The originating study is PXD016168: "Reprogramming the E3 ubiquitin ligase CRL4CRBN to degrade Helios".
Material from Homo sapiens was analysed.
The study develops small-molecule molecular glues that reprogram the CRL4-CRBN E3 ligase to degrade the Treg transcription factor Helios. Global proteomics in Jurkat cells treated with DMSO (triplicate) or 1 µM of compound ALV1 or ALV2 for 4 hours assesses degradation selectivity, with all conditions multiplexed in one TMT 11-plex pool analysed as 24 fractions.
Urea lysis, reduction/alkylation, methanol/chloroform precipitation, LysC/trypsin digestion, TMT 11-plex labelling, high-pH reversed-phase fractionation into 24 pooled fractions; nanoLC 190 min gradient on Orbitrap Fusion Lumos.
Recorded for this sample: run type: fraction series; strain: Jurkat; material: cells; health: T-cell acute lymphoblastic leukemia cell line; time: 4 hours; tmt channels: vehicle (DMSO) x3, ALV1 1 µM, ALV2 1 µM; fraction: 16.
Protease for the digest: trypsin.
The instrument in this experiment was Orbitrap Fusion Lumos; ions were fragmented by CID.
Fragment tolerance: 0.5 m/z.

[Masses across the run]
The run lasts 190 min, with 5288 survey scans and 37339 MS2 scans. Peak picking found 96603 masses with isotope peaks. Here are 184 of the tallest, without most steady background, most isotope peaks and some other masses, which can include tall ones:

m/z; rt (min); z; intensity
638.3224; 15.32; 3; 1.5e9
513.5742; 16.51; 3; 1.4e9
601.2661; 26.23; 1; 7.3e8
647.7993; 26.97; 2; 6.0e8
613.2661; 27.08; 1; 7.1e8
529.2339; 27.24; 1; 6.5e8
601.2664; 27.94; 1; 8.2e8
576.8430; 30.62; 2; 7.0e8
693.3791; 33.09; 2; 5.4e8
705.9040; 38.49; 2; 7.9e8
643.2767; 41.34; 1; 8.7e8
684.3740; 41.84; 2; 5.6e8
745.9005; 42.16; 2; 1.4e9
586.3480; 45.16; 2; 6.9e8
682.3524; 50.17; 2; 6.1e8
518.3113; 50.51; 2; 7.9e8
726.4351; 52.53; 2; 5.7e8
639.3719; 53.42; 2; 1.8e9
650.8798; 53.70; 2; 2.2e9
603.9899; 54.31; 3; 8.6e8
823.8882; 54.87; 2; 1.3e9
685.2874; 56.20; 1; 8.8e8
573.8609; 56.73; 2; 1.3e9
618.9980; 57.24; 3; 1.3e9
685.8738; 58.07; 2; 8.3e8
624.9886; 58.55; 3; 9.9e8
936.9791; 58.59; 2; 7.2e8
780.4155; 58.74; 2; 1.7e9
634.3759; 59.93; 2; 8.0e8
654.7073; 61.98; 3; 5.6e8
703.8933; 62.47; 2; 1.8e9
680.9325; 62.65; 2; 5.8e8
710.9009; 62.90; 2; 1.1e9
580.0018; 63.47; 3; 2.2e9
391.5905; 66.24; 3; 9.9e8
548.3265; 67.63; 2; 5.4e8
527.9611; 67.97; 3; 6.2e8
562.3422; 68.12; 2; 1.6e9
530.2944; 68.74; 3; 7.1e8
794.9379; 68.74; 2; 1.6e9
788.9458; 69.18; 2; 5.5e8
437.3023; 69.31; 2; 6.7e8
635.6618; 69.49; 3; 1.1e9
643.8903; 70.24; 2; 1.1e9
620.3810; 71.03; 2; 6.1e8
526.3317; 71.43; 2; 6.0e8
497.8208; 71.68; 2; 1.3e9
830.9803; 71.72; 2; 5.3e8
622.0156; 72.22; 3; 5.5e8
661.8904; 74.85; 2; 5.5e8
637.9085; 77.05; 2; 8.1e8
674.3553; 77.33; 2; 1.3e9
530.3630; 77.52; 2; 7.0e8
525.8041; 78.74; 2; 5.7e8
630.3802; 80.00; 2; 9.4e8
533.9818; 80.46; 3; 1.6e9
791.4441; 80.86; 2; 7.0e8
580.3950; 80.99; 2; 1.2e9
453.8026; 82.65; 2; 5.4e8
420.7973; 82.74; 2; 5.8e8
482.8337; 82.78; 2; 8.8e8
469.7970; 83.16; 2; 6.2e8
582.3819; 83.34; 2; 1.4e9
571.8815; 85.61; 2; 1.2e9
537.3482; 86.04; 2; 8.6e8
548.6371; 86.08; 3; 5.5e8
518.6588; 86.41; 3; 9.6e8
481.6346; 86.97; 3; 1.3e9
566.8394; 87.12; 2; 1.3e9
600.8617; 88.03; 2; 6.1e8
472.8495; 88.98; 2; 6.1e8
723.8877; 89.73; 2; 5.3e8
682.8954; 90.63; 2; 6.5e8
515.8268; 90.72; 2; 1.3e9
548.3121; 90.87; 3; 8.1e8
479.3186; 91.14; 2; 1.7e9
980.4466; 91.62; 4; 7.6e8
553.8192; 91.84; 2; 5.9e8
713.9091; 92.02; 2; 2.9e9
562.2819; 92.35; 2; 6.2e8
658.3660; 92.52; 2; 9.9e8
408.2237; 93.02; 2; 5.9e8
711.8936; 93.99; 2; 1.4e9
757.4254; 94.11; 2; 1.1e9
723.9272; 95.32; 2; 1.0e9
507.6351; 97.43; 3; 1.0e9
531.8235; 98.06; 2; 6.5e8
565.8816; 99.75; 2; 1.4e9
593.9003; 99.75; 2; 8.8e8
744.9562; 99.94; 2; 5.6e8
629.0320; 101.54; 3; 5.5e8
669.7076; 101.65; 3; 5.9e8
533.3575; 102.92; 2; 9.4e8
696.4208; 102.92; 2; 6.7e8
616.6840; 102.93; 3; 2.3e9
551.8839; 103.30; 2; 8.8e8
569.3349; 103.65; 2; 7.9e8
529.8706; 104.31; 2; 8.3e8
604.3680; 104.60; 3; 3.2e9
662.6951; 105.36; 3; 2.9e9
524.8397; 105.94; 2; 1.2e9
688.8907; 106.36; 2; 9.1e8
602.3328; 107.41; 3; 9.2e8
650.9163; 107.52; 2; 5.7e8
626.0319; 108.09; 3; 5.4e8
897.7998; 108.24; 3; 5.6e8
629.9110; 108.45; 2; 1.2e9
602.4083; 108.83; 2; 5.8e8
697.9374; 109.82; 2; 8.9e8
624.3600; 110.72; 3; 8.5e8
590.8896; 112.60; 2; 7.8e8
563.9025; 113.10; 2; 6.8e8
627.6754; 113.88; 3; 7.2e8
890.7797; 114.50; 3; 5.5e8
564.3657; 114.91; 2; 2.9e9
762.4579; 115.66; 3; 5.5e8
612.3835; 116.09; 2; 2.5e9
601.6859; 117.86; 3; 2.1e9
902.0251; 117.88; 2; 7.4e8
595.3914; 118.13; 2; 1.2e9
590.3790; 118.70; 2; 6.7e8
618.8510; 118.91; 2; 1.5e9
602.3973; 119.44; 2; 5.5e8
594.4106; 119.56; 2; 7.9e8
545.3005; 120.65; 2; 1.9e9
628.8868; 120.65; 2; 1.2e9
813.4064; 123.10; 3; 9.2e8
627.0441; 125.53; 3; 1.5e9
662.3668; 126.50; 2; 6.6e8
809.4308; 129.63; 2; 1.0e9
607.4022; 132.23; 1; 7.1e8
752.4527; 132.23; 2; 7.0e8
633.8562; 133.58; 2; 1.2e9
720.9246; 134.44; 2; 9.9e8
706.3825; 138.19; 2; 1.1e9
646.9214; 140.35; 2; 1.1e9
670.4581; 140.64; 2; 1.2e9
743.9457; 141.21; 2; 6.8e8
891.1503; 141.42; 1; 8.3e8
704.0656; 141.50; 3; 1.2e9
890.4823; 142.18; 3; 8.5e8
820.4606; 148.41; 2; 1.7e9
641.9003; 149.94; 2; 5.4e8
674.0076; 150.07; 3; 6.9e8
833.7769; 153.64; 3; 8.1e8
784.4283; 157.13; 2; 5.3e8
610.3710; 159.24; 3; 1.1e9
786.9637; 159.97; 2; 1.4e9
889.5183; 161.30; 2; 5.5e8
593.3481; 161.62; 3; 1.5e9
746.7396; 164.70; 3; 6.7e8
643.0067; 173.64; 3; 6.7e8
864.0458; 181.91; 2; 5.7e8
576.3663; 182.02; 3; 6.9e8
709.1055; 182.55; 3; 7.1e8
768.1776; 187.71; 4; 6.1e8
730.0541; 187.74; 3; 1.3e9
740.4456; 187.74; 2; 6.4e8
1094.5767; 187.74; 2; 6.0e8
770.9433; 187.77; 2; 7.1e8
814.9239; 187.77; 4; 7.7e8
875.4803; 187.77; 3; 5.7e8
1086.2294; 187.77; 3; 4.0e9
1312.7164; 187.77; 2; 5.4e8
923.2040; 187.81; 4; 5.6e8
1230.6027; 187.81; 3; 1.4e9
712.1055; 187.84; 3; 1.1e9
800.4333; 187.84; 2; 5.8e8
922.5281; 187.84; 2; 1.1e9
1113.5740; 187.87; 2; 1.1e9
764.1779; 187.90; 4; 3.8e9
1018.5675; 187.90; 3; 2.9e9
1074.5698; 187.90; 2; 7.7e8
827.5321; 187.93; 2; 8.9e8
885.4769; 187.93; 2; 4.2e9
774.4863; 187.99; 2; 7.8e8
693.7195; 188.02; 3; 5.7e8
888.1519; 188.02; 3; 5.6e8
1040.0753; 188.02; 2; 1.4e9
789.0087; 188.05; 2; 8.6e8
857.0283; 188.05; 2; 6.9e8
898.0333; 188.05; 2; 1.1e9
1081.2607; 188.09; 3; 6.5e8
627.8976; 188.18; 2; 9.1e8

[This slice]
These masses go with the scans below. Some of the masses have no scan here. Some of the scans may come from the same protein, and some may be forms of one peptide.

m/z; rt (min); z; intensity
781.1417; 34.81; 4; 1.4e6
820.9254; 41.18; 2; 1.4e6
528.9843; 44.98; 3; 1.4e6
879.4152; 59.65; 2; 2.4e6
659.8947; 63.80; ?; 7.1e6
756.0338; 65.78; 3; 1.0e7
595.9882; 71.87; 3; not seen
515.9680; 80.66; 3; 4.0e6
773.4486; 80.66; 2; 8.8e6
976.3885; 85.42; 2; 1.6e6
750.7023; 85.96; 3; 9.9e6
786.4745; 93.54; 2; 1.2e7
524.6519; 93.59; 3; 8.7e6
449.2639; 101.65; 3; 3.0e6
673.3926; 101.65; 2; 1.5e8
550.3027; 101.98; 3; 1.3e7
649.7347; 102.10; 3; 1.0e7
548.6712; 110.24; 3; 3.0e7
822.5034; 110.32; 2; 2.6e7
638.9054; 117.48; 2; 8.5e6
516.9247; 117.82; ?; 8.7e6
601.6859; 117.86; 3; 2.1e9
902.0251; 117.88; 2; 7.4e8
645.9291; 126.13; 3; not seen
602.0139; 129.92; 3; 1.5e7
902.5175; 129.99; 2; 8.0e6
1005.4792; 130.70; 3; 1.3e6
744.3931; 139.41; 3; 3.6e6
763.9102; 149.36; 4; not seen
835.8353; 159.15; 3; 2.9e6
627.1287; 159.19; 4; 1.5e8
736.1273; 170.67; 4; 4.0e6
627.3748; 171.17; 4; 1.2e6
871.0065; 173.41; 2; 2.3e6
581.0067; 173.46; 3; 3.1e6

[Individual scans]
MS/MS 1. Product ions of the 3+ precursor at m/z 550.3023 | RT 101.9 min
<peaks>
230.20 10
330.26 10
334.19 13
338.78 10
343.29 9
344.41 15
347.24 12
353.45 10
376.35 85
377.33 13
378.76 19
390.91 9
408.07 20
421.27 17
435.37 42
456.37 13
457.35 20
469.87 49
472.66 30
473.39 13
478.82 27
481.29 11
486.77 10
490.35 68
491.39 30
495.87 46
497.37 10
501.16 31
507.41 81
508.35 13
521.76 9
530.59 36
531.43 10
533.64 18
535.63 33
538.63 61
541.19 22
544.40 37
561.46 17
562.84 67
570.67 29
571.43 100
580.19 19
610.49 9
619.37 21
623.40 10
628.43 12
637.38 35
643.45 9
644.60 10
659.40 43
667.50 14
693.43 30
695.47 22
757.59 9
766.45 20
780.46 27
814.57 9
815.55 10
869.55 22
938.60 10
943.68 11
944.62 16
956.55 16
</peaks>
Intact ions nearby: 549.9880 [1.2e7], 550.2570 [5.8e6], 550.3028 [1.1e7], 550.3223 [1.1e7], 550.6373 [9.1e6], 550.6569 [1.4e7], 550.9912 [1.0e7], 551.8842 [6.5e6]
Fragment matches: 330.26 -> b3++, 347.24 -> y3++, 376.35 -> y1, 377.33 -> y1 isotope, 378.76 -> b4++, 390.91 -> y4++, 435.37 -> b5++, 469.87 -> b6-H2O++, 478.82 -> b6++, 490.35 -> y2-NH3, 491.39 -> y2-NH3 isotope, 495.87 -> y6++, 507.41 -> y2, 508.35 -> y2 isotope, 544.40 -> precursor-H2O+++, 562.84 -> b7-H2O++, 637.38 -> b8++, 659.40 -> b3, 693.43 -> y3, 780.46 -> y4, 869.55 -> b5, 956.55 -> b6
Top hit: [+229.1629]-HEYPLSWMK[+229.1629]
Certainty: high
Other contenders: -
From: NAD-dependent protein deacetylase sirtuin-2 (SIRT2, Q8IXJ6)

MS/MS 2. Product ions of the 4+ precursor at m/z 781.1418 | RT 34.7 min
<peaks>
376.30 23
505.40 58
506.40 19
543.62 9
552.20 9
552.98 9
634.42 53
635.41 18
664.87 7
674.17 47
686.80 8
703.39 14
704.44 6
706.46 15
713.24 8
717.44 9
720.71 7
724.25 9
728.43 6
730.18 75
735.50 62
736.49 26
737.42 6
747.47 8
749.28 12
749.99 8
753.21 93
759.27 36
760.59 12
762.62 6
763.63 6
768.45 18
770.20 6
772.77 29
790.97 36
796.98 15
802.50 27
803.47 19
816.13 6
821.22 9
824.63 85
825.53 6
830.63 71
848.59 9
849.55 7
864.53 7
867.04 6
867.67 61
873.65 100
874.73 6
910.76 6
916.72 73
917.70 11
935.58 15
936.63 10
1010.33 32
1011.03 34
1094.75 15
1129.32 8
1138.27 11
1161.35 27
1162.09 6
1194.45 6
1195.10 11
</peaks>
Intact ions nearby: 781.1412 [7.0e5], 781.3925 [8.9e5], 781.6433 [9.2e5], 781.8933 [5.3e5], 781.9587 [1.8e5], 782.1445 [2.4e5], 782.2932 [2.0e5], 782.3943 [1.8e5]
Fragment matches: 376.30 -> y1, 505.40 -> y2, 506.40 -> y2 isotope, 634.42 -> y3, 635.41 -> y3 isotope, 703.39 -> b4, 704.44 -> b4 isotope, 735.50 -> y4, 736.49 -> y4 isotope, 760.59 -> y12++, 802.50 -> b5, 848.59 -> y5, 935.58 -> y6, 936.63 -> y6 isotope, 1010.33 -> b17++
Top hit: [+229.1629]-TENEVPSPASSHHSSNQPASLTEEK[+229.1629]
Certainty: high
Other contenders: -
From: Membrane-associated guanylate kinase, WW and PDZ domain-containing protein 1 (MAGI1, Q96QZ7)

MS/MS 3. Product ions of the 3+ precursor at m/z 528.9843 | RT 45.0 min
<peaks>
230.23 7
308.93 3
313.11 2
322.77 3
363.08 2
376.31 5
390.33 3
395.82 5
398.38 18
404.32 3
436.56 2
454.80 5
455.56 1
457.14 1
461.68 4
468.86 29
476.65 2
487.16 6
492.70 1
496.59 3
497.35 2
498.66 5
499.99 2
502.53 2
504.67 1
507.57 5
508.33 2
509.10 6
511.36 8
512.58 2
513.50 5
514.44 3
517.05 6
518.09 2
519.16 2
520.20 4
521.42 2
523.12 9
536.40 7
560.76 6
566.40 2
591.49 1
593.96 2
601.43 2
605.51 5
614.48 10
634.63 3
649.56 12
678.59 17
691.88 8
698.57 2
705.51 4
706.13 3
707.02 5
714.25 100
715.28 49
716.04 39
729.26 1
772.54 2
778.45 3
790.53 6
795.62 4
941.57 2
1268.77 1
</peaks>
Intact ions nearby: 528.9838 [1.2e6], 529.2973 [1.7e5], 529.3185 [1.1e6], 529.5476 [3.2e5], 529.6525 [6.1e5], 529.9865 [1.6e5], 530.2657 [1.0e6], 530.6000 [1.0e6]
Fragment matches: 322.77 -> b2++, 376.31 -> y1, 404.32 -> b3++, 468.86 -> b4++, 523.12 -> precursor-H2O+++, 536.40 -> y2, 605.51 -> b6++, 649.56 -> y3, 778.45 -> y4, 790.53 -> b3-NH3, 941.57 -> y5
Top hit: [+229.1629]-GK[+229.1629]YEIC[+57.0215]K[+229.1629]
Certainty: high
Other contenders: -
From: Poly [ADP-ribose] polymerase tankyrase-1 (TNKS, O95271) (or a close relative)

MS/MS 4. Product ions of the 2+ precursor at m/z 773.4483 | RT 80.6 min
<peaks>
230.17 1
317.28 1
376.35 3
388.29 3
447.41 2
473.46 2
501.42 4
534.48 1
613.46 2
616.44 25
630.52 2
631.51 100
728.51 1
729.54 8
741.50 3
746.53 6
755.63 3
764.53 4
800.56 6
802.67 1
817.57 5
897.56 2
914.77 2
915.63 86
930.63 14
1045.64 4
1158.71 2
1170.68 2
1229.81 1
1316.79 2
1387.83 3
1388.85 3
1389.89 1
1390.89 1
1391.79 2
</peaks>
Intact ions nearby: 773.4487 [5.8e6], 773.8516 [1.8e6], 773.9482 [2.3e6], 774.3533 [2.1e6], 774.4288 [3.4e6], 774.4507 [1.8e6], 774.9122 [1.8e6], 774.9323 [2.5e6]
Fragment matches: 317.28 -> b1, 376.35 -> y1, 388.29 -> b2, 447.41 -> y2, 473.46 -> a3, 501.42 -> b3, 534.48 -> y3, 616.44 -> b4, 631.51 -> y4, 728.51 -> y5-H2O, 729.54 -> b5, 746.53 -> y5, 764.53 -> precursor-H2O++, 817.57 -> y6, 897.56 -> b7-H2O, 915.63 -> b7, 930.63 -> y7, 1045.64 -> y8, 1158.71 -> y9, 1170.68 -> b10
Top hit: [+229.1629]-SALDLADPSAK[+229.1629]
Certainty: high
Other contenders: -
From: Poly [ADP-ribose] polymerase tankyrase-1 (TNKS, O95271)

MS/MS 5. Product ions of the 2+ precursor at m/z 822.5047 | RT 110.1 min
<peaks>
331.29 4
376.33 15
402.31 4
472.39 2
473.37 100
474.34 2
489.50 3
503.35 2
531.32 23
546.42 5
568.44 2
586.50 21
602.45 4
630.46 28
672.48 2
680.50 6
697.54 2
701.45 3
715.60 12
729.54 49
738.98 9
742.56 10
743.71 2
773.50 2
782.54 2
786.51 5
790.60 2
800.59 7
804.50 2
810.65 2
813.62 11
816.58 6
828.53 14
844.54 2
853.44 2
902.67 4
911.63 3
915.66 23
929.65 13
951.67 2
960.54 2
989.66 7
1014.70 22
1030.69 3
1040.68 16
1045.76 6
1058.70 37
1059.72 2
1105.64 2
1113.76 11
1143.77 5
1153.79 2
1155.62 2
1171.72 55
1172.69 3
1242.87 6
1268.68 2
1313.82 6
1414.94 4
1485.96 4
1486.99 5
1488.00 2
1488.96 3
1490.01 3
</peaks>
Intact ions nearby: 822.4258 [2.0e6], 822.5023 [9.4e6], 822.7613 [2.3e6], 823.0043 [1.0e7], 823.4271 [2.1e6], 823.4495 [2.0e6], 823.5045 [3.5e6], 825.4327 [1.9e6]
Fragment matches: 331.29 -> b1, 376.33 -> y1, 402.31 -> b2, 473.37 -> y2, 474.34 -> y2 isotope, 503.35 -> a3, 531.32 -> b3, 568.44 -> y3-H2O, 586.50 -> y3, 602.45 -> a4, 630.46 -> b4, 697.54 -> y4-H2O, 715.60 -> y4, 729.54 -> b5, 800.59 -> a6, 810.65 -> b6-H2O, 813.62 -> precursor-H2O++, 816.58 -> y5, 828.53 -> b6, 911.63 -> b7-H2O, 915.66 -> y6, 929.65 -> b7, 1014.70 -> y7, 1030.69 -> a8, 1040.68 -> b8-H2O, 1058.70 -> b8, 1059.72 -> b8 isotope, 1113.76 -> y8, 1143.77 -> a9, 1153.79 -> b9-H2O, 1171.72 -> b9, 1172.69 -> b9 isotope, 1242.87 -> y9, 1268.68 -> b10, 1313.82 -> y10
Top hit: [+229.1629]-TAEVVVTEIPK[+229.1629]
Certainty: high
Other contenders: -
From: 60 kDa heat shock protein, mitochondrial (HSPD1, P10809)

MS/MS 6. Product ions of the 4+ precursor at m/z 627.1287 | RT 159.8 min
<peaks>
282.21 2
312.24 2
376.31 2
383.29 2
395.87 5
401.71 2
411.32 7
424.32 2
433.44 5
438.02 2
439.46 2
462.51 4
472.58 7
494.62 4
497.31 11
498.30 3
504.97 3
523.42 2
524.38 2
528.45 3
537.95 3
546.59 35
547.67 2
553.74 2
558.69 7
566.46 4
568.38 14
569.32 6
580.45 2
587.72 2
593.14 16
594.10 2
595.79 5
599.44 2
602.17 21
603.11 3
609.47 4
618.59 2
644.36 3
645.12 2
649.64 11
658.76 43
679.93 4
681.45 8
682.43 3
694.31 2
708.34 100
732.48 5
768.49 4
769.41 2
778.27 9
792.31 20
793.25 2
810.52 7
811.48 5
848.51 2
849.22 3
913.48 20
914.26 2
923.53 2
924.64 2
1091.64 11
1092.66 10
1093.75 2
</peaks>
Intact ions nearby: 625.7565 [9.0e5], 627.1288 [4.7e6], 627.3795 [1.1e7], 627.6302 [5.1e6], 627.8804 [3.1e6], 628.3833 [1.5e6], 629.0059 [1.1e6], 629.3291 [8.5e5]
Fragment matches: 312.24 -> y2, 383.29 -> y3, 438.02 -> b4++, 497.31 -> y4, 498.30 -> y4 isotope, 546.59 -> y10++, 568.38 -> y5, 569.32 -> y5 isotope, 593.14 -> b7-H2O++, 602.17 -> b7++, 649.64 -> b8-H2O++, 658.76 -> b8++, 681.45 -> y6, 682.43 -> y6 isotope, 708.34 -> b9++, 778.27 -> b18+++, 792.31 -> b11++, 810.52 -> y7, 848.51 -> b12++, 913.48 -> b13++, 923.53 -> y8, 924.64 -> y8 isotope, 1091.64 -> y10, 1092.66 -> y10 isotope
Top hit: [+229.1629]-K[+229.1629]ISSIQSIVPALEIANAHR
Certainty: high
Other contenders: -
From: 60 kDa heat shock protein, mitochondrial (HSPD1, P10809)

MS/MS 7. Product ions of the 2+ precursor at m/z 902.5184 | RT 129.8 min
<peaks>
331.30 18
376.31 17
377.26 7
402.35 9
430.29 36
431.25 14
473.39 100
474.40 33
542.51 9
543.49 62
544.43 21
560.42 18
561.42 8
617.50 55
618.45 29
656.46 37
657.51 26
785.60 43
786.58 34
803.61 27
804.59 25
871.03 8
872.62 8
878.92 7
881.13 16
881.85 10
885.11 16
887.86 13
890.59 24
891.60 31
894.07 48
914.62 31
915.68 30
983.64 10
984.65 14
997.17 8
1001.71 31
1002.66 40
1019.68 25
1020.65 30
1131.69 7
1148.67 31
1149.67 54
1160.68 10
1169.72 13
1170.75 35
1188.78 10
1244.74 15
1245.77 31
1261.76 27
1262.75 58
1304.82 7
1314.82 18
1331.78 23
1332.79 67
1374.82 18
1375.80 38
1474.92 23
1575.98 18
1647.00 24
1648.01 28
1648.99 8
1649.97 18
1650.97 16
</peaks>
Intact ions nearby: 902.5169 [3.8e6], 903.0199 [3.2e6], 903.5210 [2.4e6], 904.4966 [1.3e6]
Fragment matches: 331.30 -> b1, 376.31 -> y1, 402.35 -> a2, 430.29 -> b2, 431.25 -> b2 isotope, 473.39 -> y2, 474.40 -> y2 isotope, 542.51 -> y3-H2O, 543.49 -> b3, 544.43 -> b3 isotope, 560.42 -> y3, 561.42 -> y3 isotope, 617.50 -> y4, 618.45 -> y4 isotope, 656.46 -> b4, 785.60 -> b5, 803.61 -> y5, 872.62 -> y6-H2O, 890.59 -> y6, 914.62 -> b6, 983.64 -> b7-H2O, 984.65 -> b7-NH3, 1001.71 -> b7, 1019.68 -> y7, 1131.69 -> y8-NH3, 1148.67 -> y8, 1169.72 -> b8-H2O, 1170.75 -> b8-NH3, 1244.74 -> b9, 1261.76 -> y9, 1314.82 -> b10-NH3, 1331.78 -> b10, 1374.82 -> y10
Top hit: [+229.1629]-TVIIEQ[+0.9840]SWGSPK[+229.1629]
Certainty: high
Other contenders: -
From: 60 kDa heat shock protein, mitochondrial (HSPD1, P10809)

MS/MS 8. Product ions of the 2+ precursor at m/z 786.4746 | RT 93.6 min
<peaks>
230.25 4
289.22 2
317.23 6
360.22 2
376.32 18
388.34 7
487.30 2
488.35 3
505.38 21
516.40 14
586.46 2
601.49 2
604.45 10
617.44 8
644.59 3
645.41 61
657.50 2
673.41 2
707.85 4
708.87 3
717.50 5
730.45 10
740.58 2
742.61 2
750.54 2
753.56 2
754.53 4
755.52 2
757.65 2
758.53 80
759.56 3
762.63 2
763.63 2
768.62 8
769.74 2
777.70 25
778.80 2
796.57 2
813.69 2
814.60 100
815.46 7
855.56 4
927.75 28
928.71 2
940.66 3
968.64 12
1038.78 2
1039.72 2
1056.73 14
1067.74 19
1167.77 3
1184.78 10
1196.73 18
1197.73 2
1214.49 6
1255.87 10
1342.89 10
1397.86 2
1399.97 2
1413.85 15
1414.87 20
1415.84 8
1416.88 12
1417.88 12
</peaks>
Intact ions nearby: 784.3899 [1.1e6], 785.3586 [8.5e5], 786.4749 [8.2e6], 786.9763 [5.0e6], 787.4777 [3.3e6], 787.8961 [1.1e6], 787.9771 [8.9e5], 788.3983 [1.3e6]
Fragment matches: 317.23 -> b1, 376.32 -> y1, 388.34 -> b2, 487.30 -> y2-H2O, 505.38 -> y2, 516.40 -> b3, 586.46 -> y3-H2O, 604.45 -> y3, 617.44 -> a4, 645.41 -> b4, 717.50 -> y4, 730.45 -> a5, 758.53 -> b5, 759.56 -> b5 isotope, 777.70 -> precursor-H2O++, 796.57 -> y5-H2O, 814.60 -> y5, 815.46 -> y5 isotope, 855.56 -> b6, 927.75 -> y6, 928.71 -> y6 isotope, 940.66 -> a7, 968.64 -> b7, 1038.78 -> y7-H2O, 1056.73 -> y7, 1067.74 -> b8, 1167.77 -> y8-NH3, 1184.78 -> y8, 1196.73 -> b9, 1197.73 -> b9 isotope, 1255.87 -> y9
Top hit: [+229.1629]-SAQELPLVEK[+229.1629]
Certainty: high
Other contenders: -
From: Nuclear factor of activated T-cells, cytoplasmic 1 (NFATC1, O95644)

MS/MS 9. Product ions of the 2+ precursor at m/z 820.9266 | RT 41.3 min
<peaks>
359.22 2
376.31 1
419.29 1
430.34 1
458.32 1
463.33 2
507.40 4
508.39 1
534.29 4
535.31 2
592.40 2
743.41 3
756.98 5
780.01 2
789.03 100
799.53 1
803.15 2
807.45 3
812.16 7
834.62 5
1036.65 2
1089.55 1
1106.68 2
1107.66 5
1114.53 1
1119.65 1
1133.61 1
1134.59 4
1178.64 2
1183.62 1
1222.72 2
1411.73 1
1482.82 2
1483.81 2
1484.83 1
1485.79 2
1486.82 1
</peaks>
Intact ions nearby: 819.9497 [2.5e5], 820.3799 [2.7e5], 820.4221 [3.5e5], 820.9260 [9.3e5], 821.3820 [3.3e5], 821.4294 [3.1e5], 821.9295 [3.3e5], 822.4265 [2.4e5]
Fragment matches: 376.31 -> y1, 463.33 -> y2, 592.40 -> y3, 807.45 -> b5, 812.16 -> precursor-H2O++, 834.62 -> y5, 1178.64 -> b8
Top hit: [+229.1629]-EVM[+15.9949]SDLEESK[+229.1629]
Certainty: high
Other contenders: -
From: AMP deaminase 2 (AMPD2, Q01433)

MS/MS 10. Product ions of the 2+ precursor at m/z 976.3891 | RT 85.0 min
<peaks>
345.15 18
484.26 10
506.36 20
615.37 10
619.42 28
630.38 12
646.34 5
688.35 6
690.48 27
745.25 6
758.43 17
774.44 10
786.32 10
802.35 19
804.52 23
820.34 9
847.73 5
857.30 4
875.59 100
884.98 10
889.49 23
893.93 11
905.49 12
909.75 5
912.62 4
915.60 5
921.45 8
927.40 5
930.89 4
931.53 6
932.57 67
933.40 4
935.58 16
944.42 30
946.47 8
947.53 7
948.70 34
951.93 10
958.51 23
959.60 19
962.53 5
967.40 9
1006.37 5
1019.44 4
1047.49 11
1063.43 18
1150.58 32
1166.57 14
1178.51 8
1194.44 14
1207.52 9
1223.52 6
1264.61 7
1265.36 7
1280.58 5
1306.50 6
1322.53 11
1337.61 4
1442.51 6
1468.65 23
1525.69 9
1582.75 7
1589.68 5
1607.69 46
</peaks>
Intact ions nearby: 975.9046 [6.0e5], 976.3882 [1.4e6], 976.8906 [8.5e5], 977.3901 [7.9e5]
Fragment matches: 345.15 -> b1, 484.26 -> y5, 615.37 -> y6, 630.38 -> b4, 758.43 -> b6, 786.32 -> y9, 889.49 -> b7, 946.47 -> b8, 967.40 -> precursor-H2O++, 1006.37 -> y11, 1063.43 -> y12, 1166.57 -> b10, 1194.44 -> y13, 1223.52 -> b11, 1280.58 -> b12, 1322.53 -> y15, 1337.61 -> b13, 1468.65 -> b14, 1525.69 -> b15, 1582.75 -> b16, 1589.68 -> y18-H2O, 1607.69 -> y18
Top hit: [+229.1629]-DPGMGAMGGM[+31.9898]GGGMGGGM[+15.9949]F
Certainty: fairly high
Other contenders: -
From: 60 kDa heat shock protein, mitochondrial (HSPD1, P10809)

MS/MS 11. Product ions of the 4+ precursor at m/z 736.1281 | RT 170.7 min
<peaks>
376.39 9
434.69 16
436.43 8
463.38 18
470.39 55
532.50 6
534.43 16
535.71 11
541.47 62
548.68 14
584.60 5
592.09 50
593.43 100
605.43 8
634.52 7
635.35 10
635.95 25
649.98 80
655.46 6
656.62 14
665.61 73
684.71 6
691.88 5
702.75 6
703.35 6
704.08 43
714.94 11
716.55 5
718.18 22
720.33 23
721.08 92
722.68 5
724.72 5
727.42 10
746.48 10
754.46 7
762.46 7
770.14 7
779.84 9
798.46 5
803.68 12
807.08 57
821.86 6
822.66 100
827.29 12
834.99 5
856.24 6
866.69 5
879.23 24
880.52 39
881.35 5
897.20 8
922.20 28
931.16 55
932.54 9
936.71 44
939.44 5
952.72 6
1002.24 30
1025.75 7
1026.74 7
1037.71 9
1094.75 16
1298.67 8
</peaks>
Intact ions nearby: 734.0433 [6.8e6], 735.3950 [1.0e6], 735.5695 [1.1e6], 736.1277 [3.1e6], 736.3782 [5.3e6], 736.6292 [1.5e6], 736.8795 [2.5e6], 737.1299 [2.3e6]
Fragment matches: 376.39 -> y1, 434.69 -> b6++, 436.43 -> y6++, 463.38 -> y2, 470.39 -> b7++, 534.43 -> y3, 535.71 -> b8++, 541.47 -> y8++, 548.68 -> y12+++, 592.09 -> y9++, 593.43 -> b9++, 605.43 -> y4, 649.98 -> b10++, 655.46 -> b4, 665.61 -> y10++, 716.55 -> y5-H2O, 754.46 -> b5, 779.84 -> b18+++, 803.68 -> b19+++, 807.08 -> b12++, 822.66 -> y12++, 827.29 -> b20+++, 879.23 -> y13++, 880.52 -> b13++, 931.16 -> b14++, 936.71 -> y14++, 939.44 -> b7, 1002.24 -> y15++, 1037.71 -> y16++, 1094.75 -> y17++, 1298.67 -> b10
Top hit: [+229.1629]-HGAC[+57.0215]VNAMDLWQFTPLHEAASK[+229.1629]
Certainty: high
Other contenders: -
From: Poly [ADP-ribose] polymerase tankyrase-1 (TNKS, O95271) (or a close relative)

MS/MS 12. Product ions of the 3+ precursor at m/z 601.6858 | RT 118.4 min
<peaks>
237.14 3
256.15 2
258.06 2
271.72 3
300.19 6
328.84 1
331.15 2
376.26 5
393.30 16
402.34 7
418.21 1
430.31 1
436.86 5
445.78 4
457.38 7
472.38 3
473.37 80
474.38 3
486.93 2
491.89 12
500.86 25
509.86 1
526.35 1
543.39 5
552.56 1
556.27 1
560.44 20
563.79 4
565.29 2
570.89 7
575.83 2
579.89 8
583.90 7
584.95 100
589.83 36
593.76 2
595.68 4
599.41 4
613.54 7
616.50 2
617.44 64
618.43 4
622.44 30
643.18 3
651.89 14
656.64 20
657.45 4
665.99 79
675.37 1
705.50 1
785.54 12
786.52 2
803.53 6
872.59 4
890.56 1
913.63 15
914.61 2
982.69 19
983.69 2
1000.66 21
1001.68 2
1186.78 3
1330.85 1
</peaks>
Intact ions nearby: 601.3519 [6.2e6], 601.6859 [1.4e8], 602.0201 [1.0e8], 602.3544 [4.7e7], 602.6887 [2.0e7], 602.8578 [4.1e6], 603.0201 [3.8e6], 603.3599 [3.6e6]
Compared with scan 7, this peptide measures about 0.99 Da lighter. Shared peaks include scan 7's b4, b5, y1, y2, y3, y4, y5 and y6.
Fragment matches: 237.14 -> y2++, 376.26 -> y1, 393.30 -> b5++ or y5-H2O++, 430.31 -> b2, 436.86 -> y6-H2O++, 445.78 -> y6++, 457.38 -> b6++, 473.37 -> y2, 474.38 -> y2 isotope, 491.89 -> b7-H2O++, 500.86 -> b7++ or y7-H2O++, 560.44 -> y3, 584.95 -> b8-H2O++, 599.41 -> y4-H2O, 613.54 -> b9-H2O++, 617.44 -> y4, 618.43 -> y4 isotope, 622.44 -> b9++, 656.64 -> b4, 657.45 -> b4 isotope, 665.99 -> b10++, 785.54 -> b5, 786.52 -> b5 isotope, 803.53 -> y5, 872.59 -> y6-H2O, 890.56 -> y6, 913.63 -> b6, 914.61 -> b6 isotope, 982.69 -> b7-H2O, 983.69 -> b7-H2O isotope, 1000.66 -> b7, 1001.68 -> b7 isotope, 1186.78 -> b8, 1330.85 -> b10
Top hit: [+229.1629]-TVIIEQSWGSPK[+229.1629]
Certainty: high
Other contenders: -
From: 60 kDa heat shock protein, mitochondrial (HSPD1, P10809)

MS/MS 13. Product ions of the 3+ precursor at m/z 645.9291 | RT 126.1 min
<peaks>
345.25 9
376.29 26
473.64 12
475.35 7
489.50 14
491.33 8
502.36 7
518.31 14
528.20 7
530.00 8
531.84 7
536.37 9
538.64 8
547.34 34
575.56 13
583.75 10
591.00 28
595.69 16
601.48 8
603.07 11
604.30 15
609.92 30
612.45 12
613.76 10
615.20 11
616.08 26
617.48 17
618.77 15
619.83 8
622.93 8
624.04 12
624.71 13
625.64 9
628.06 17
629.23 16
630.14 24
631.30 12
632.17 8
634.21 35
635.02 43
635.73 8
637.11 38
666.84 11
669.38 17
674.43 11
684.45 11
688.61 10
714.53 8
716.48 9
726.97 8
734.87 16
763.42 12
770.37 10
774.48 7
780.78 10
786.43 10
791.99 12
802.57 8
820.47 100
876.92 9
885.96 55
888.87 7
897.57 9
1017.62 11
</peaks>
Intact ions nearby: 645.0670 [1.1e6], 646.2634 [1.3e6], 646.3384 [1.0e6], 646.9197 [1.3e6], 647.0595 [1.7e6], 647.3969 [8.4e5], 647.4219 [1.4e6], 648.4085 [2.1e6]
Fragment matches: 345.25 -> b1, 518.31 -> b9++, 583.75 -> b10++, 612.45 -> b11++, 669.38 -> b13++, 734.87 -> b14++, 763.42 -> b15++, 770.37 -> y9, 774.48 -> b6, 791.99 -> b16++, 820.47 -> b17++, 885.96 -> b18++
Top hit: [+229.1629]-DPGM[+15.9949]GAM[+15.9949]GGMGGGMGGGMF
Certainty: low
Other contenders: [+229.1629]-DPGMGAMGGM[+15.9949]GGGM[+15.9949]GGGMF - very low
From: 60 kDa heat shock protein, mitochondrial (HSPD1, P10809), if the peptide is right

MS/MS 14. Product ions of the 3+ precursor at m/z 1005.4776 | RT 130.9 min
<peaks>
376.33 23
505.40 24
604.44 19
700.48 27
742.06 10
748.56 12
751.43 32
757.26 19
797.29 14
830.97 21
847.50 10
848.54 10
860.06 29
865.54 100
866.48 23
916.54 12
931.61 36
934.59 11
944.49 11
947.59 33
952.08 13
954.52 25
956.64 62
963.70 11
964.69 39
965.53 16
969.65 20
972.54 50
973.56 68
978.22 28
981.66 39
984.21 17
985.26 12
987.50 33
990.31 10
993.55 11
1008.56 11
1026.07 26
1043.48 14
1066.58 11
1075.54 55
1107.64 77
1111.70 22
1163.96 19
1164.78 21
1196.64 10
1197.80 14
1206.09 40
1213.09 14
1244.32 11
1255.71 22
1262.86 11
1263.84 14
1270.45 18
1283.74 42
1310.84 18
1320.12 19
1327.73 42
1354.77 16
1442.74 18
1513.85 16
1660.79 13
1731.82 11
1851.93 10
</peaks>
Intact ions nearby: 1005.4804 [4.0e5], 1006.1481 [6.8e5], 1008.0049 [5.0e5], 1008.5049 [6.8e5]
Fragment matches: 376.33 -> y1, 505.40 -> y2, 604.44 -> y3, 751.43 -> y4, 830.97 -> b13++, 847.50 -> y5-H2O, 848.54 -> y5-NH3, 865.54 -> y5, 947.59 -> y6-NH3, 964.69 -> y6, 965.53 -> y6 isotope, 1026.07 -> b17++, 1066.58 -> b18-H2O++, 1075.54 -> b18++, 1111.70 -> y7, 1206.09 -> b20++, 1283.74 -> y9, 1320.12 -> b22++, 1327.73 -> y22-H2O++, 1354.77 -> y10, 1660.79 -> b13, 1731.82 -> b14
Top hit: [+229.1629]-IM[+31.9898]QSSSEVGYDAMAGDFVNM[+15.9949]VEK[+229.1629]
Certainty: very low
Other contenders: [+229.1629]-IMQSSSEVGYDAM[+31.9898]AGDFVNM[+15.9949]VEK[+229.1629] - very low
From: 60 kDa heat shock protein, mitochondrial (HSPD1, P10809), if the peptide is right

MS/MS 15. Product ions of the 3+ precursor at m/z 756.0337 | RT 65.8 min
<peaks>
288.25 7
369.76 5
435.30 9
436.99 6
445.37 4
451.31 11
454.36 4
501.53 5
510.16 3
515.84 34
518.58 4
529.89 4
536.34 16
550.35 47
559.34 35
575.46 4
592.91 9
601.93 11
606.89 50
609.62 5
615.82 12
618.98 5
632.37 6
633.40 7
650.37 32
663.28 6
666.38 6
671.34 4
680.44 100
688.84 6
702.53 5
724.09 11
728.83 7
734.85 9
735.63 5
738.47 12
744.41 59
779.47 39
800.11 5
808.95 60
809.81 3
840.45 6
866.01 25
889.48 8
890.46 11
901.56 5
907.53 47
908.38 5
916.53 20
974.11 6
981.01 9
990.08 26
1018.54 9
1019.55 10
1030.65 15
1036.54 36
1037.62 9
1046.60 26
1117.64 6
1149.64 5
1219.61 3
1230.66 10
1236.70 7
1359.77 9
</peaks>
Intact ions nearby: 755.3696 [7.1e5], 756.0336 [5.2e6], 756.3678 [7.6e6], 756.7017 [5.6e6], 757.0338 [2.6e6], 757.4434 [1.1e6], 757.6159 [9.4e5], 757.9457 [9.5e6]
Fragment matches: 288.25 -> y2, 369.76 -> b4++, 435.30 -> y3, 451.31 -> b5++, 454.36 -> y7++, 515.84 -> b6++, 536.34 -> y4, 559.34 -> b7++, 575.46 -> y9++, 606.89 -> b8-H2O++, 615.82 -> b8++, 618.98 -> y10++, 632.37 -> y5-H2O, 633.40 -> y5-NH3, 650.37 -> y5, 680.44 -> b9++, 738.47 -> b4, 744.41 -> b10++, 779.47 -> y6, 800.11 -> b11-H2O++, 808.95 -> b11++, 866.01 -> b12++, 889.48 -> y7-H2O, 890.46 -> y7-NH3, 901.56 -> b5, 907.53 -> y7, 908.38 -> y7 isotope, 916.53 -> b13++, 981.01 -> b14-H2O++, 990.08 -> b14++, 1018.54 -> y8-H2O, 1019.55 -> y8-NH3, 1030.65 -> b6, 1036.54 -> y8, 1037.62 -> y8 isotope, 1046.60 -> b15++, 1117.64 -> b7, 1149.64 -> y9, 1219.61 -> y10-NH3, 1230.66 -> b8, 1236.70 -> y10, 1359.77 -> b9
Top hit: [+229.1629]-LHEEYESLEQENTM[+15.9949]LR
Certainty: high
Other contenders: -
From: Basic leucine zipper transcriptional factor ATF-like 3 (BATF3, Q9NR55)

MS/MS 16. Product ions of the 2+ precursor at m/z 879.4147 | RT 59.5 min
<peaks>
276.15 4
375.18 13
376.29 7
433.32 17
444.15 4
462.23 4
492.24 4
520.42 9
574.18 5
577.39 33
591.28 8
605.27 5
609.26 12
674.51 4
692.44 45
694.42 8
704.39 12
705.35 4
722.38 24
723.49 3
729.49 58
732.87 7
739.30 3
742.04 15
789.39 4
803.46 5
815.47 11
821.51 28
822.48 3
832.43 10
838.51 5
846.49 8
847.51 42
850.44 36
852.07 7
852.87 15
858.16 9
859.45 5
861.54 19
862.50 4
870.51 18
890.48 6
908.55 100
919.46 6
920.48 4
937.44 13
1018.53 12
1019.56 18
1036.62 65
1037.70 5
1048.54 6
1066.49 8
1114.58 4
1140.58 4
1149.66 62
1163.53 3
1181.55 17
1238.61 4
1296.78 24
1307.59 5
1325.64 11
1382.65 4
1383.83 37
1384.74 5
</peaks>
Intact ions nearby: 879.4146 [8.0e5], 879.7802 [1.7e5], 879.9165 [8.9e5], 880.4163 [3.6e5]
Fragment matches: 276.15 -> b2, 375.18 -> b3, 376.29 -> y1, 433.32 -> y2, 444.15 -> b4-H2O, 462.23 -> b4, 520.42 -> y3, 577.39 -> y4, 591.28 -> b5-H2O, 609.26 -> b5, 674.51 -> y5-H2O, 692.44 -> y5, 694.42 -> a6, 704.39 -> b6-H2O, 722.38 -> b6, 723.49 -> b6 isotope, 742.04 -> y12++, 803.46 -> y6-H2O, 821.51 -> y6, 832.43 -> b7-H2O, 850.44 -> b7, 870.51 -> precursor-H2O++, 890.48 -> y7-H2O, 908.55 -> y7, 919.46 -> b8-H2O, 937.44 -> b8, 1018.53 -> y8-H2O, 1019.56 -> y8-NH3, 1036.62 -> y8, 1037.70 -> y8 isotope, 1048.54 -> b9-H2O, 1066.49 -> b9, 1149.66 -> y9, 1163.53 -> b10-H2O, 1181.55 -> b10, 1238.61 -> b11, 1296.78 -> y10, 1307.59 -> b12-H2O, 1325.64 -> b12, 1382.65 -> b13, 1383.83 -> y11, 1384.74 -> y11 isotope
Top hit: C[+57.0215]DVSFLQSEDGSGK[+229.1629]
Certainty: high
Other contenders: -
From: Hexokinase-2 (HK2, P52789)

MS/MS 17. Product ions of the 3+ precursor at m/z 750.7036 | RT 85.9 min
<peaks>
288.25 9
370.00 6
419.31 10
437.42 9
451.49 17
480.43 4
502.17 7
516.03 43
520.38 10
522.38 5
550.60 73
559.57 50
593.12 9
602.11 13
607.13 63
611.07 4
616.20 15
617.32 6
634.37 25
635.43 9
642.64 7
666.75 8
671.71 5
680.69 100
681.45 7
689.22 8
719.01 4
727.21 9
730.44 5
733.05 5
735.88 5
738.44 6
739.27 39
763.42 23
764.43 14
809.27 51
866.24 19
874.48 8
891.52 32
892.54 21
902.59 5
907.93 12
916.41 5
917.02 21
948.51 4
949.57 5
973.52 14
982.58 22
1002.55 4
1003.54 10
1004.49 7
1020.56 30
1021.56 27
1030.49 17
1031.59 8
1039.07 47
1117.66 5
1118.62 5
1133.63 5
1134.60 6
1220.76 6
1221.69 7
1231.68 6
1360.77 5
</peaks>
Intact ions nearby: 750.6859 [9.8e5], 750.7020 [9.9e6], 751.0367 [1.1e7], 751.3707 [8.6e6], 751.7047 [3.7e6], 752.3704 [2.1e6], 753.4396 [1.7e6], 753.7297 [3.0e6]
Compared with scan 15, this peptide measures about 15.99 Da lighter. Shared peaks include scan 15's b7, b7++, b8++, b9++, b11++, b12++, b13++ and y2. Shifted by that mass: scan 15's y3 to 419.31, y4 to 520.38, y5 to 634.37, y6 to 763.42, y7 to 891.52.
Fragment matches: 288.25 -> y2, 370.00 -> b4++, 419.31 -> y3, 451.49 -> b5++, 480.43 -> b2, 516.03 -> b6++, 520.38 -> y4, 559.57 -> b7++, 607.13 -> b8-H2O++, 611.07 -> y10++, 616.20 -> b8++, 634.37 -> y5, 635.43 -> y5 isotope, 680.69 -> b9++, 738.44 -> b4, 763.42 -> y6, 764.43 -> y6 isotope, 809.27 -> b11++, 866.24 -> b12++, 874.48 -> y7-NH3, 891.52 -> y7, 892.54 -> y7 isotope, 916.41 -> b13++, 1003.54 -> y8-NH3, 1004.49 -> y8-NH3 isotope, 1020.56 -> y8, 1030.49 -> b6, 1031.59 -> b6 isotope, 1117.66 -> b7, 1133.63 -> y9, 1220.76 -> y10
Top hit: [+229.1629]-LHEEYESLEQENTMLR
Certainty: high
Other contenders: -
From: Basic leucine zipper transcriptional factor ATF-like 3 (BATF3, Q9NR55)

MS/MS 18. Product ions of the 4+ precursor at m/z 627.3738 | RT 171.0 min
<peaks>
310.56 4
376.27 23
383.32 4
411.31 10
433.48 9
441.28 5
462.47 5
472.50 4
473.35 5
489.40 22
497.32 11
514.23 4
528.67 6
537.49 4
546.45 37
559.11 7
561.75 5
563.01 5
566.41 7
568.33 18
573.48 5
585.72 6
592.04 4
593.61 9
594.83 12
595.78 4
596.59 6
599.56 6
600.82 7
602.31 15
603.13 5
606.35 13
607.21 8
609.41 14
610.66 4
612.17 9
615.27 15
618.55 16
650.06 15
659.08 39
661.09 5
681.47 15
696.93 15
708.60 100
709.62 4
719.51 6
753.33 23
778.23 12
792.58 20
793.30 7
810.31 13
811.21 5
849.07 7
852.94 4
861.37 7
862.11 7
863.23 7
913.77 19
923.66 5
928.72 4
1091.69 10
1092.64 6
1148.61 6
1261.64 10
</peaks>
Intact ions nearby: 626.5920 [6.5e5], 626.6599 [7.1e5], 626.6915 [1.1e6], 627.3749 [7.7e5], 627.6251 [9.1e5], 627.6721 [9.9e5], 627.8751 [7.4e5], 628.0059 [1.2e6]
Compared with scan 6, the neutral mass is about 0.98 Da heavier. Shared peaks include that scan's b18+++, y3, y4, y5, y6, y8, y10 and y10++.
Fragment matches: 383.32 -> y3, 462.47 -> y8++, 497.32 -> y4, 546.45 -> y10++, 559.11 -> b6++, 568.33 -> y5, 659.08 -> b8++, 681.47 -> y6, 708.60 -> b9++, 778.23 -> b18+++, 792.58 -> b11++, 849.07 -> b12++, 913.77 -> b13++, 923.66 -> y8, 1091.69 -> y10, 1092.64 -> y10 isotope
Top hit: [+229.1629]-K[+229.1629]ISSIQ[+0.9840]SIVPALEIANAHR
Certainty: fairly high
Other contenders: -
From: 60 kDa heat shock protein, mitochondrial (HSPD1, P10809)

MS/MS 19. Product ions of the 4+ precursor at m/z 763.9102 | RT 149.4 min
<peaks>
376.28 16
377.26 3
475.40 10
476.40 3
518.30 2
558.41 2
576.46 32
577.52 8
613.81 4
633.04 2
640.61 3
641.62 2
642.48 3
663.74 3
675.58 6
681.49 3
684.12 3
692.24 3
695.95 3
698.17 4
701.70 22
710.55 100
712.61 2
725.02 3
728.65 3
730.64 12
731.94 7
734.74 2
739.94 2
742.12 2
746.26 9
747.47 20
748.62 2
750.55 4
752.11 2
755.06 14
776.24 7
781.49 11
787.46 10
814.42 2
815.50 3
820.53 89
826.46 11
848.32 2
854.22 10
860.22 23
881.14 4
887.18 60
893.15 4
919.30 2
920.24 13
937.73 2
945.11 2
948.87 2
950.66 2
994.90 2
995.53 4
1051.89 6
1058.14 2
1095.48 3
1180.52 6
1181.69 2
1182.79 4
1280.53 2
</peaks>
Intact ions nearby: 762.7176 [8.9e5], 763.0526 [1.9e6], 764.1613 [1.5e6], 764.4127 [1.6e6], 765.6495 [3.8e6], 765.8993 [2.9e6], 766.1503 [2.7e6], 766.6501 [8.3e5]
Fragment matches: 376.28 -> y1, 475.40 -> y2, 476.40 -> y2 isotope, 518.30 -> b7++, 558.41 -> y3-H2O, 576.46 -> y3, 577.52 -> y3 isotope, 675.58 -> y4, 747.47 -> b5-H2O, 748.62 -> b5-H2O isotope, 854.22 -> y22+++, 881.14 -> b14++, 887.18 -> y15++, 950.66 -> y7
Top hit: [+229.1629]-FDGSENRPFSPSPLNNISSTVTVK[+229.1629] at M+1
Certainty: fairly high
Other contenders: -
From: Telomere-associated protein RIF1 (RIF1, Q5UIP0)

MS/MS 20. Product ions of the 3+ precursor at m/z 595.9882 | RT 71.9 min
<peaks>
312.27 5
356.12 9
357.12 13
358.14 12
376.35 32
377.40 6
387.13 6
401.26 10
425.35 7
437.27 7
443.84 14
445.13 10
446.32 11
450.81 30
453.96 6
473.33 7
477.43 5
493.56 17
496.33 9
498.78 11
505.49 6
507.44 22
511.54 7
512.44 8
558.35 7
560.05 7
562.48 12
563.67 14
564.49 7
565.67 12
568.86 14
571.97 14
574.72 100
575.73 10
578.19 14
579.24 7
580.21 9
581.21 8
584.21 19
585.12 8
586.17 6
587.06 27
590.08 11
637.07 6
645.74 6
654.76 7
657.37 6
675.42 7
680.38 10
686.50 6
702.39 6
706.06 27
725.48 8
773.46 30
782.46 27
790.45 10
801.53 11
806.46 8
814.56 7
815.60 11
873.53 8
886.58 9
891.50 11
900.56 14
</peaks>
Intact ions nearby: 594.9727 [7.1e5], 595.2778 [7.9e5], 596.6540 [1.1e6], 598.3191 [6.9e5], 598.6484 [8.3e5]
Fragment matches: 312.27 -> y2, 425.35 -> y3, 473.33 -> b2-H2O, 496.33 -> y4, 498.78 -> y9++, 562.48 -> b3, 590.08 -> precursor-H2O+++, 657.37 -> b4-H2O, 675.42 -> b4, 725.48 -> y6, 773.46 -> b5-NH3, 782.46 -> y7, 790.45 -> b5, 806.46 -> b13++, 873.53 -> b6-H2O, 891.50 -> b6
Top hit: [+229.1629]-M[+15.9949]NALDTLGQTALHR
Certainty: high
Other contenders: -
From: Poly [ADP-ribose] polymerase tankyrase-1 (TNKS, O95271)

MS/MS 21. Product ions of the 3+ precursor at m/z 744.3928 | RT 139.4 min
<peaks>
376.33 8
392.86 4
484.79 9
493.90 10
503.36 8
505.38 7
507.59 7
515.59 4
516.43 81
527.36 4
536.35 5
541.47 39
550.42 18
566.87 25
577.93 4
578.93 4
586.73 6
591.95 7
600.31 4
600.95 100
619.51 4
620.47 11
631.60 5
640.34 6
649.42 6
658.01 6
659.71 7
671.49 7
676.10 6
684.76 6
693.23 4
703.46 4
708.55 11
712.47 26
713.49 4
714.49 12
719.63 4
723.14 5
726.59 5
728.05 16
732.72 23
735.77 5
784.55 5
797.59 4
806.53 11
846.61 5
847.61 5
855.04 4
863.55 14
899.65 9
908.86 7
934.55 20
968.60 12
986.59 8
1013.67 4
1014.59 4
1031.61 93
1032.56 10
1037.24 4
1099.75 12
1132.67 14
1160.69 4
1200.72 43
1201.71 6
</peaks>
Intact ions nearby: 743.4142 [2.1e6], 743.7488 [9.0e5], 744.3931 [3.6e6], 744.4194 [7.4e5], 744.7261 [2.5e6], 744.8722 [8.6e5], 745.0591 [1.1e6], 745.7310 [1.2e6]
Fragment matches: 376.33 -> y1, 493.90 -> b7++, 503.36 -> b2, 505.38 -> y2, 516.43 -> y7++, 541.47 -> b8-H2O++, 550.42 -> b8++, 566.87 -> y8++, 591.95 -> b9-H2O++, 600.95 -> b9++, 620.47 -> y3, 649.42 -> b10++, 671.49 -> b4, 784.55 -> b5, 806.53 -> b13++, 855.04 -> b14-H2O++, 863.55 -> y5, 899.65 -> b6, 934.55 -> y6, 968.60 -> b7-H2O, 986.59 -> b7, 1013.67 -> y7-H2O, 1014.59 -> y7-NH3, 1031.61 -> y7, 1032.56 -> y7 isotope, 1099.75 -> b8, 1132.67 -> y8, 1200.72 -> b9, 1201.71 -> b9 isotope
Top hit: [+229.1629]-C[+57.0215]IPALDSLTPANEDQ[+0.9840]K[+229.1629]
Certainty: fairly high
Other contenders: -
From: 60 kDa heat shock protein, mitochondrial (HSPD1, P10809)

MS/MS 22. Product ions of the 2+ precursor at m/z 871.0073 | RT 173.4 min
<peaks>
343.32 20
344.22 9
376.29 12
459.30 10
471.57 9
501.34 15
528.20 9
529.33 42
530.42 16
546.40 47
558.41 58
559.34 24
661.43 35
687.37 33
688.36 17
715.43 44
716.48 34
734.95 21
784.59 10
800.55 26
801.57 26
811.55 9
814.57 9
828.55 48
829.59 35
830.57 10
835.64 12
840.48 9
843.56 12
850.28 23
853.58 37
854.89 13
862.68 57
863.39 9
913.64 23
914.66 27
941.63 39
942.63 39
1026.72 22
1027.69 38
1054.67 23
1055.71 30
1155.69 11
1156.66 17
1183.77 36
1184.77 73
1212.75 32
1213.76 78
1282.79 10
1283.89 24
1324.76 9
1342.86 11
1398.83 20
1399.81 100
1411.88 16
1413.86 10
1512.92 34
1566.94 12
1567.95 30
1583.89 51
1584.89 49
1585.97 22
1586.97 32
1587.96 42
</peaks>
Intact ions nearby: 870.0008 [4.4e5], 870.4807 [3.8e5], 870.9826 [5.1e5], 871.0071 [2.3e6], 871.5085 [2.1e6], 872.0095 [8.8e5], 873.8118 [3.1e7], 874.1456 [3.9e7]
Fragment matches: 343.32 -> b1, 459.30 -> y4, 501.34 -> a3, 529.33 -> b3, 530.42 -> b3 isotope, 558.41 -> y5, 559.34 -> y5 isotope, 687.37 -> y6, 688.36 -> y6 isotope, 715.43 -> b5, 800.55 -> y7, 828.55 -> b6, 913.64 -> y8, 941.63 -> b7, 1026.72 -> y9, 1054.67 -> b8, 1155.69 -> y10, 1183.77 -> b9, 1212.75 -> y11, 1282.79 -> b10, 1324.76 -> y12-NH3, 1398.83 -> y13, 1566.94 -> b13
Top hit: [+229.1629]-LGEGELLLEVQGVR
Certainty: high
Other contenders: -
From: Membrane-associated guanylate kinase, WW and PDZ domain-containing protein 1 (MAGI1, Q96QZ7)

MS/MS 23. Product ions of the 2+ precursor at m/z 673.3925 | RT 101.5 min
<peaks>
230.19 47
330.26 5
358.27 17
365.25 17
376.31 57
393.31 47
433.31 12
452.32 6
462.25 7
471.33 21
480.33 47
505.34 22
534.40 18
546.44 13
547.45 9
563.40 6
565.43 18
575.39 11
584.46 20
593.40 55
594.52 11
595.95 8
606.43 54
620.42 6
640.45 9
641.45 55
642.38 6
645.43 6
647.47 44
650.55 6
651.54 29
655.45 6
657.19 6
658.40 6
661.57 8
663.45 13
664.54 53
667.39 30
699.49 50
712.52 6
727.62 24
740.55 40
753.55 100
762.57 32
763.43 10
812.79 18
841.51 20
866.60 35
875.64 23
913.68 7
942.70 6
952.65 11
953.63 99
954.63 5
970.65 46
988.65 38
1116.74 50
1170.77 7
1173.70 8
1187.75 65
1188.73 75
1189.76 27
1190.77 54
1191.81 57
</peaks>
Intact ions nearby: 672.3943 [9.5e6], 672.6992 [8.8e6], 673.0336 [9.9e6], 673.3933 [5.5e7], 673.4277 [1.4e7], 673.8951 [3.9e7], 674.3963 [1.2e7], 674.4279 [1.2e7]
Fragment matches: 358.27 -> y1-H2O, 365.25 -> a1, 376.31 -> y1, 393.31 -> b1, 452.32 -> a2, 462.25 -> b2-H2O, 480.33 -> b2, 505.34 -> y2, 565.43 -> a3, 575.39 -> b3-H2O, 593.40 -> b3, 594.52 -> b3 isotope, 606.43 -> y3, 664.54 -> precursor-H2O++, 712.52 -> a4, 740.55 -> b4, 753.55 -> y4, 841.51 -> b5, 866.60 -> y5, 952.65 -> b6-H2O, 953.63 -> y6, 954.63 -> y6 isotope, 970.65 -> b6
Top hit: [+229.1629]-YSIFTEK[+229.1629]
Certainty: high
Other contenders: -
From: Cysteine protease ATG4B (ATG4B, Q9Y4P1)

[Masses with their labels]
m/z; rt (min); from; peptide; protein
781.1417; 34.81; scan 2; [+229.1629]-TENEVPSPASSHHSSNQPASLTEEK[+229.1629]; MAGI1
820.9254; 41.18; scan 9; [+229.1629]-EVM[+15.9949]SDLEESK[+229.1629]; AMPD2
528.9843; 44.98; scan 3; [+229.1629]-GK[+229.1629]YEIC[+57.0215]K[+229.1629]; TNKS (or a close relative)
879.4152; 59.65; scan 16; C[+57.0215]DVSFLQSEDGSGK[+229.1629]; HK2
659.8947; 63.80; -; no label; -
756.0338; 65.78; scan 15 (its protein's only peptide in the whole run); [+229.1629]-LHEEYESLEQENTM[+15.9949]LR; BATF3 (rests on one peptide)
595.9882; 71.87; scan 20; [+229.1629]-M[+15.9949]NALDTLGQTALHR; TNKS
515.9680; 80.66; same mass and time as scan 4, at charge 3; [+229.1629]-SALDLADPSAK[+229.1629]; TNKS
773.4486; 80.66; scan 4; [+229.1629]-SALDLADPSAK[+229.1629]; TNKS
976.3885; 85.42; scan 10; [+229.1629]-DPGMGAMGGM[+31.9898]GGGMGGGM[+15.9949]F; HSPD1
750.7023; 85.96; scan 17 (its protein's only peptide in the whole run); [+229.1629]-LHEEYESLEQENTMLR; BATF3 (rests on one peptide)
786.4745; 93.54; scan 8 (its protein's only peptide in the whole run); [+229.1629]-SAQELPLVEK[+229.1629]; NFATC1 (rests on one peptide)
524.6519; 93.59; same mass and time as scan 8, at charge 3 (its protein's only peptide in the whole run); [+229.1629]-SAQELPLVEK[+229.1629]; NFATC1 (rests on one peptide)
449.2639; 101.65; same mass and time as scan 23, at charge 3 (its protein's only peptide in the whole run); [+229.1629]-YSIFTEK[+229.1629]; ATG4B (rests on one peptide)
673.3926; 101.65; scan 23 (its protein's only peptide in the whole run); [+229.1629]-YSIFTEK[+229.1629]; ATG4B (rests on one peptide)
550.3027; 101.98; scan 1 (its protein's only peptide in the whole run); [+229.1629]-HEYPLSWMK[+229.1629]; SIRT2 (rests on one peptide)
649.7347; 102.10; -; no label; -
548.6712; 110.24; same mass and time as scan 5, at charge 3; [+229.1629]-TAEVVVTEIPK[+229.1629]; HSPD1
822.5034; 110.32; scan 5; [+229.1629]-TAEVVVTEIPK[+229.1629]; HSPD1
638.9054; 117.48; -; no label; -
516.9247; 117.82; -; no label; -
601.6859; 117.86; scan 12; [+229.1629]-TVIIEQSWGSPK[+229.1629]; HSPD1
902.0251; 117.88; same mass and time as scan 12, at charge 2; [+229.1629]-TVIIEQSWGSPK[+229.1629]; HSPD1
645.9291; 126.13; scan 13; [+229.1629]-DPGM[+15.9949]GAM[+15.9949]GGMGGGMGGGMF (only a guess); HSPD1, if the peptide is right
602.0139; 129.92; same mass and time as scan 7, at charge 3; [+229.1629]-TVIIEQ[+0.9840]SWGSPK[+229.1629]; HSPD1
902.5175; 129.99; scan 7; [+229.1629]-TVIIEQ[+0.9840]SWGSPK[+229.1629]; HSPD1
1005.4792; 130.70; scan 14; [+229.1629]-IM[+31.9898]QSSSEVGYDAMAGDFVNM[+15.9949]VEK[+229.1629] (only a guess); HSPD1, if the peptide is right
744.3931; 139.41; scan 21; [+229.1629]-C[+57.0215]IPALDSLTPANEDQ[+0.9840]K[+229.1629]; HSPD1
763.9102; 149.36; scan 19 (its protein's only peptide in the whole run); [+229.1629]-FDGSENRPFSPSPLNNISSTVTVK[+229.1629] at M+1; RIF1 (rests on one peptide)
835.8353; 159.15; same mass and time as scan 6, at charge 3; [+229.1629]-K[+229.1629]ISSIQSIVPALEIANAHR; HSPD1
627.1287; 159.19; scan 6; [+229.1629]-K[+229.1629]ISSIQSIVPALEIANAHR; HSPD1
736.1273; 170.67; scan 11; [+229.1629]-HGAC[+57.0215]VNAMDLWQFTPLHEAASK[+229.1629]; TNKS (or a close relative)
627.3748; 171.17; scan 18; [+229.1629]-K[+229.1629]ISSIQ[+0.9840]SIVPALEIANAHR; HSPD1
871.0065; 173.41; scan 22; [+229.1629]-LGEGELLLEVQGVR; MAGI1
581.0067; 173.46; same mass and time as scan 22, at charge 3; [+229.1629]-LGEGELLLEVQGVR; MAGI1

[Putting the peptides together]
- Scans 2 and 22: 2 peptides of Membrane-associated guanylate kinase, WW and PDZ domain-containing protein 1 (MAGI1, Q96QZ7). These scans cover residues 64-77 and 932-956 of its 1491 residues.
- Scans 3, 4, 11 and 20: 4 peptides of Poly [ADP-ribose] polymerase tankyrase-1 (TNKS, O95271). These scans cover residues 317-327, 424-445, 584-597 and 761-767 of its 1327 residues. 2 of the peptides could also come from a close relative.
- Scans 5, 6, 7, 10, 12, 18 and 21: 5 peptides of 60 kDa heat shock protein, mitochondrial (HSPD1, P10809). These scans cover residues 61-72, 250-268, 447-462, 541-551 and 555-573 of its 573 residues. Scans 13 and 14 may belong here too.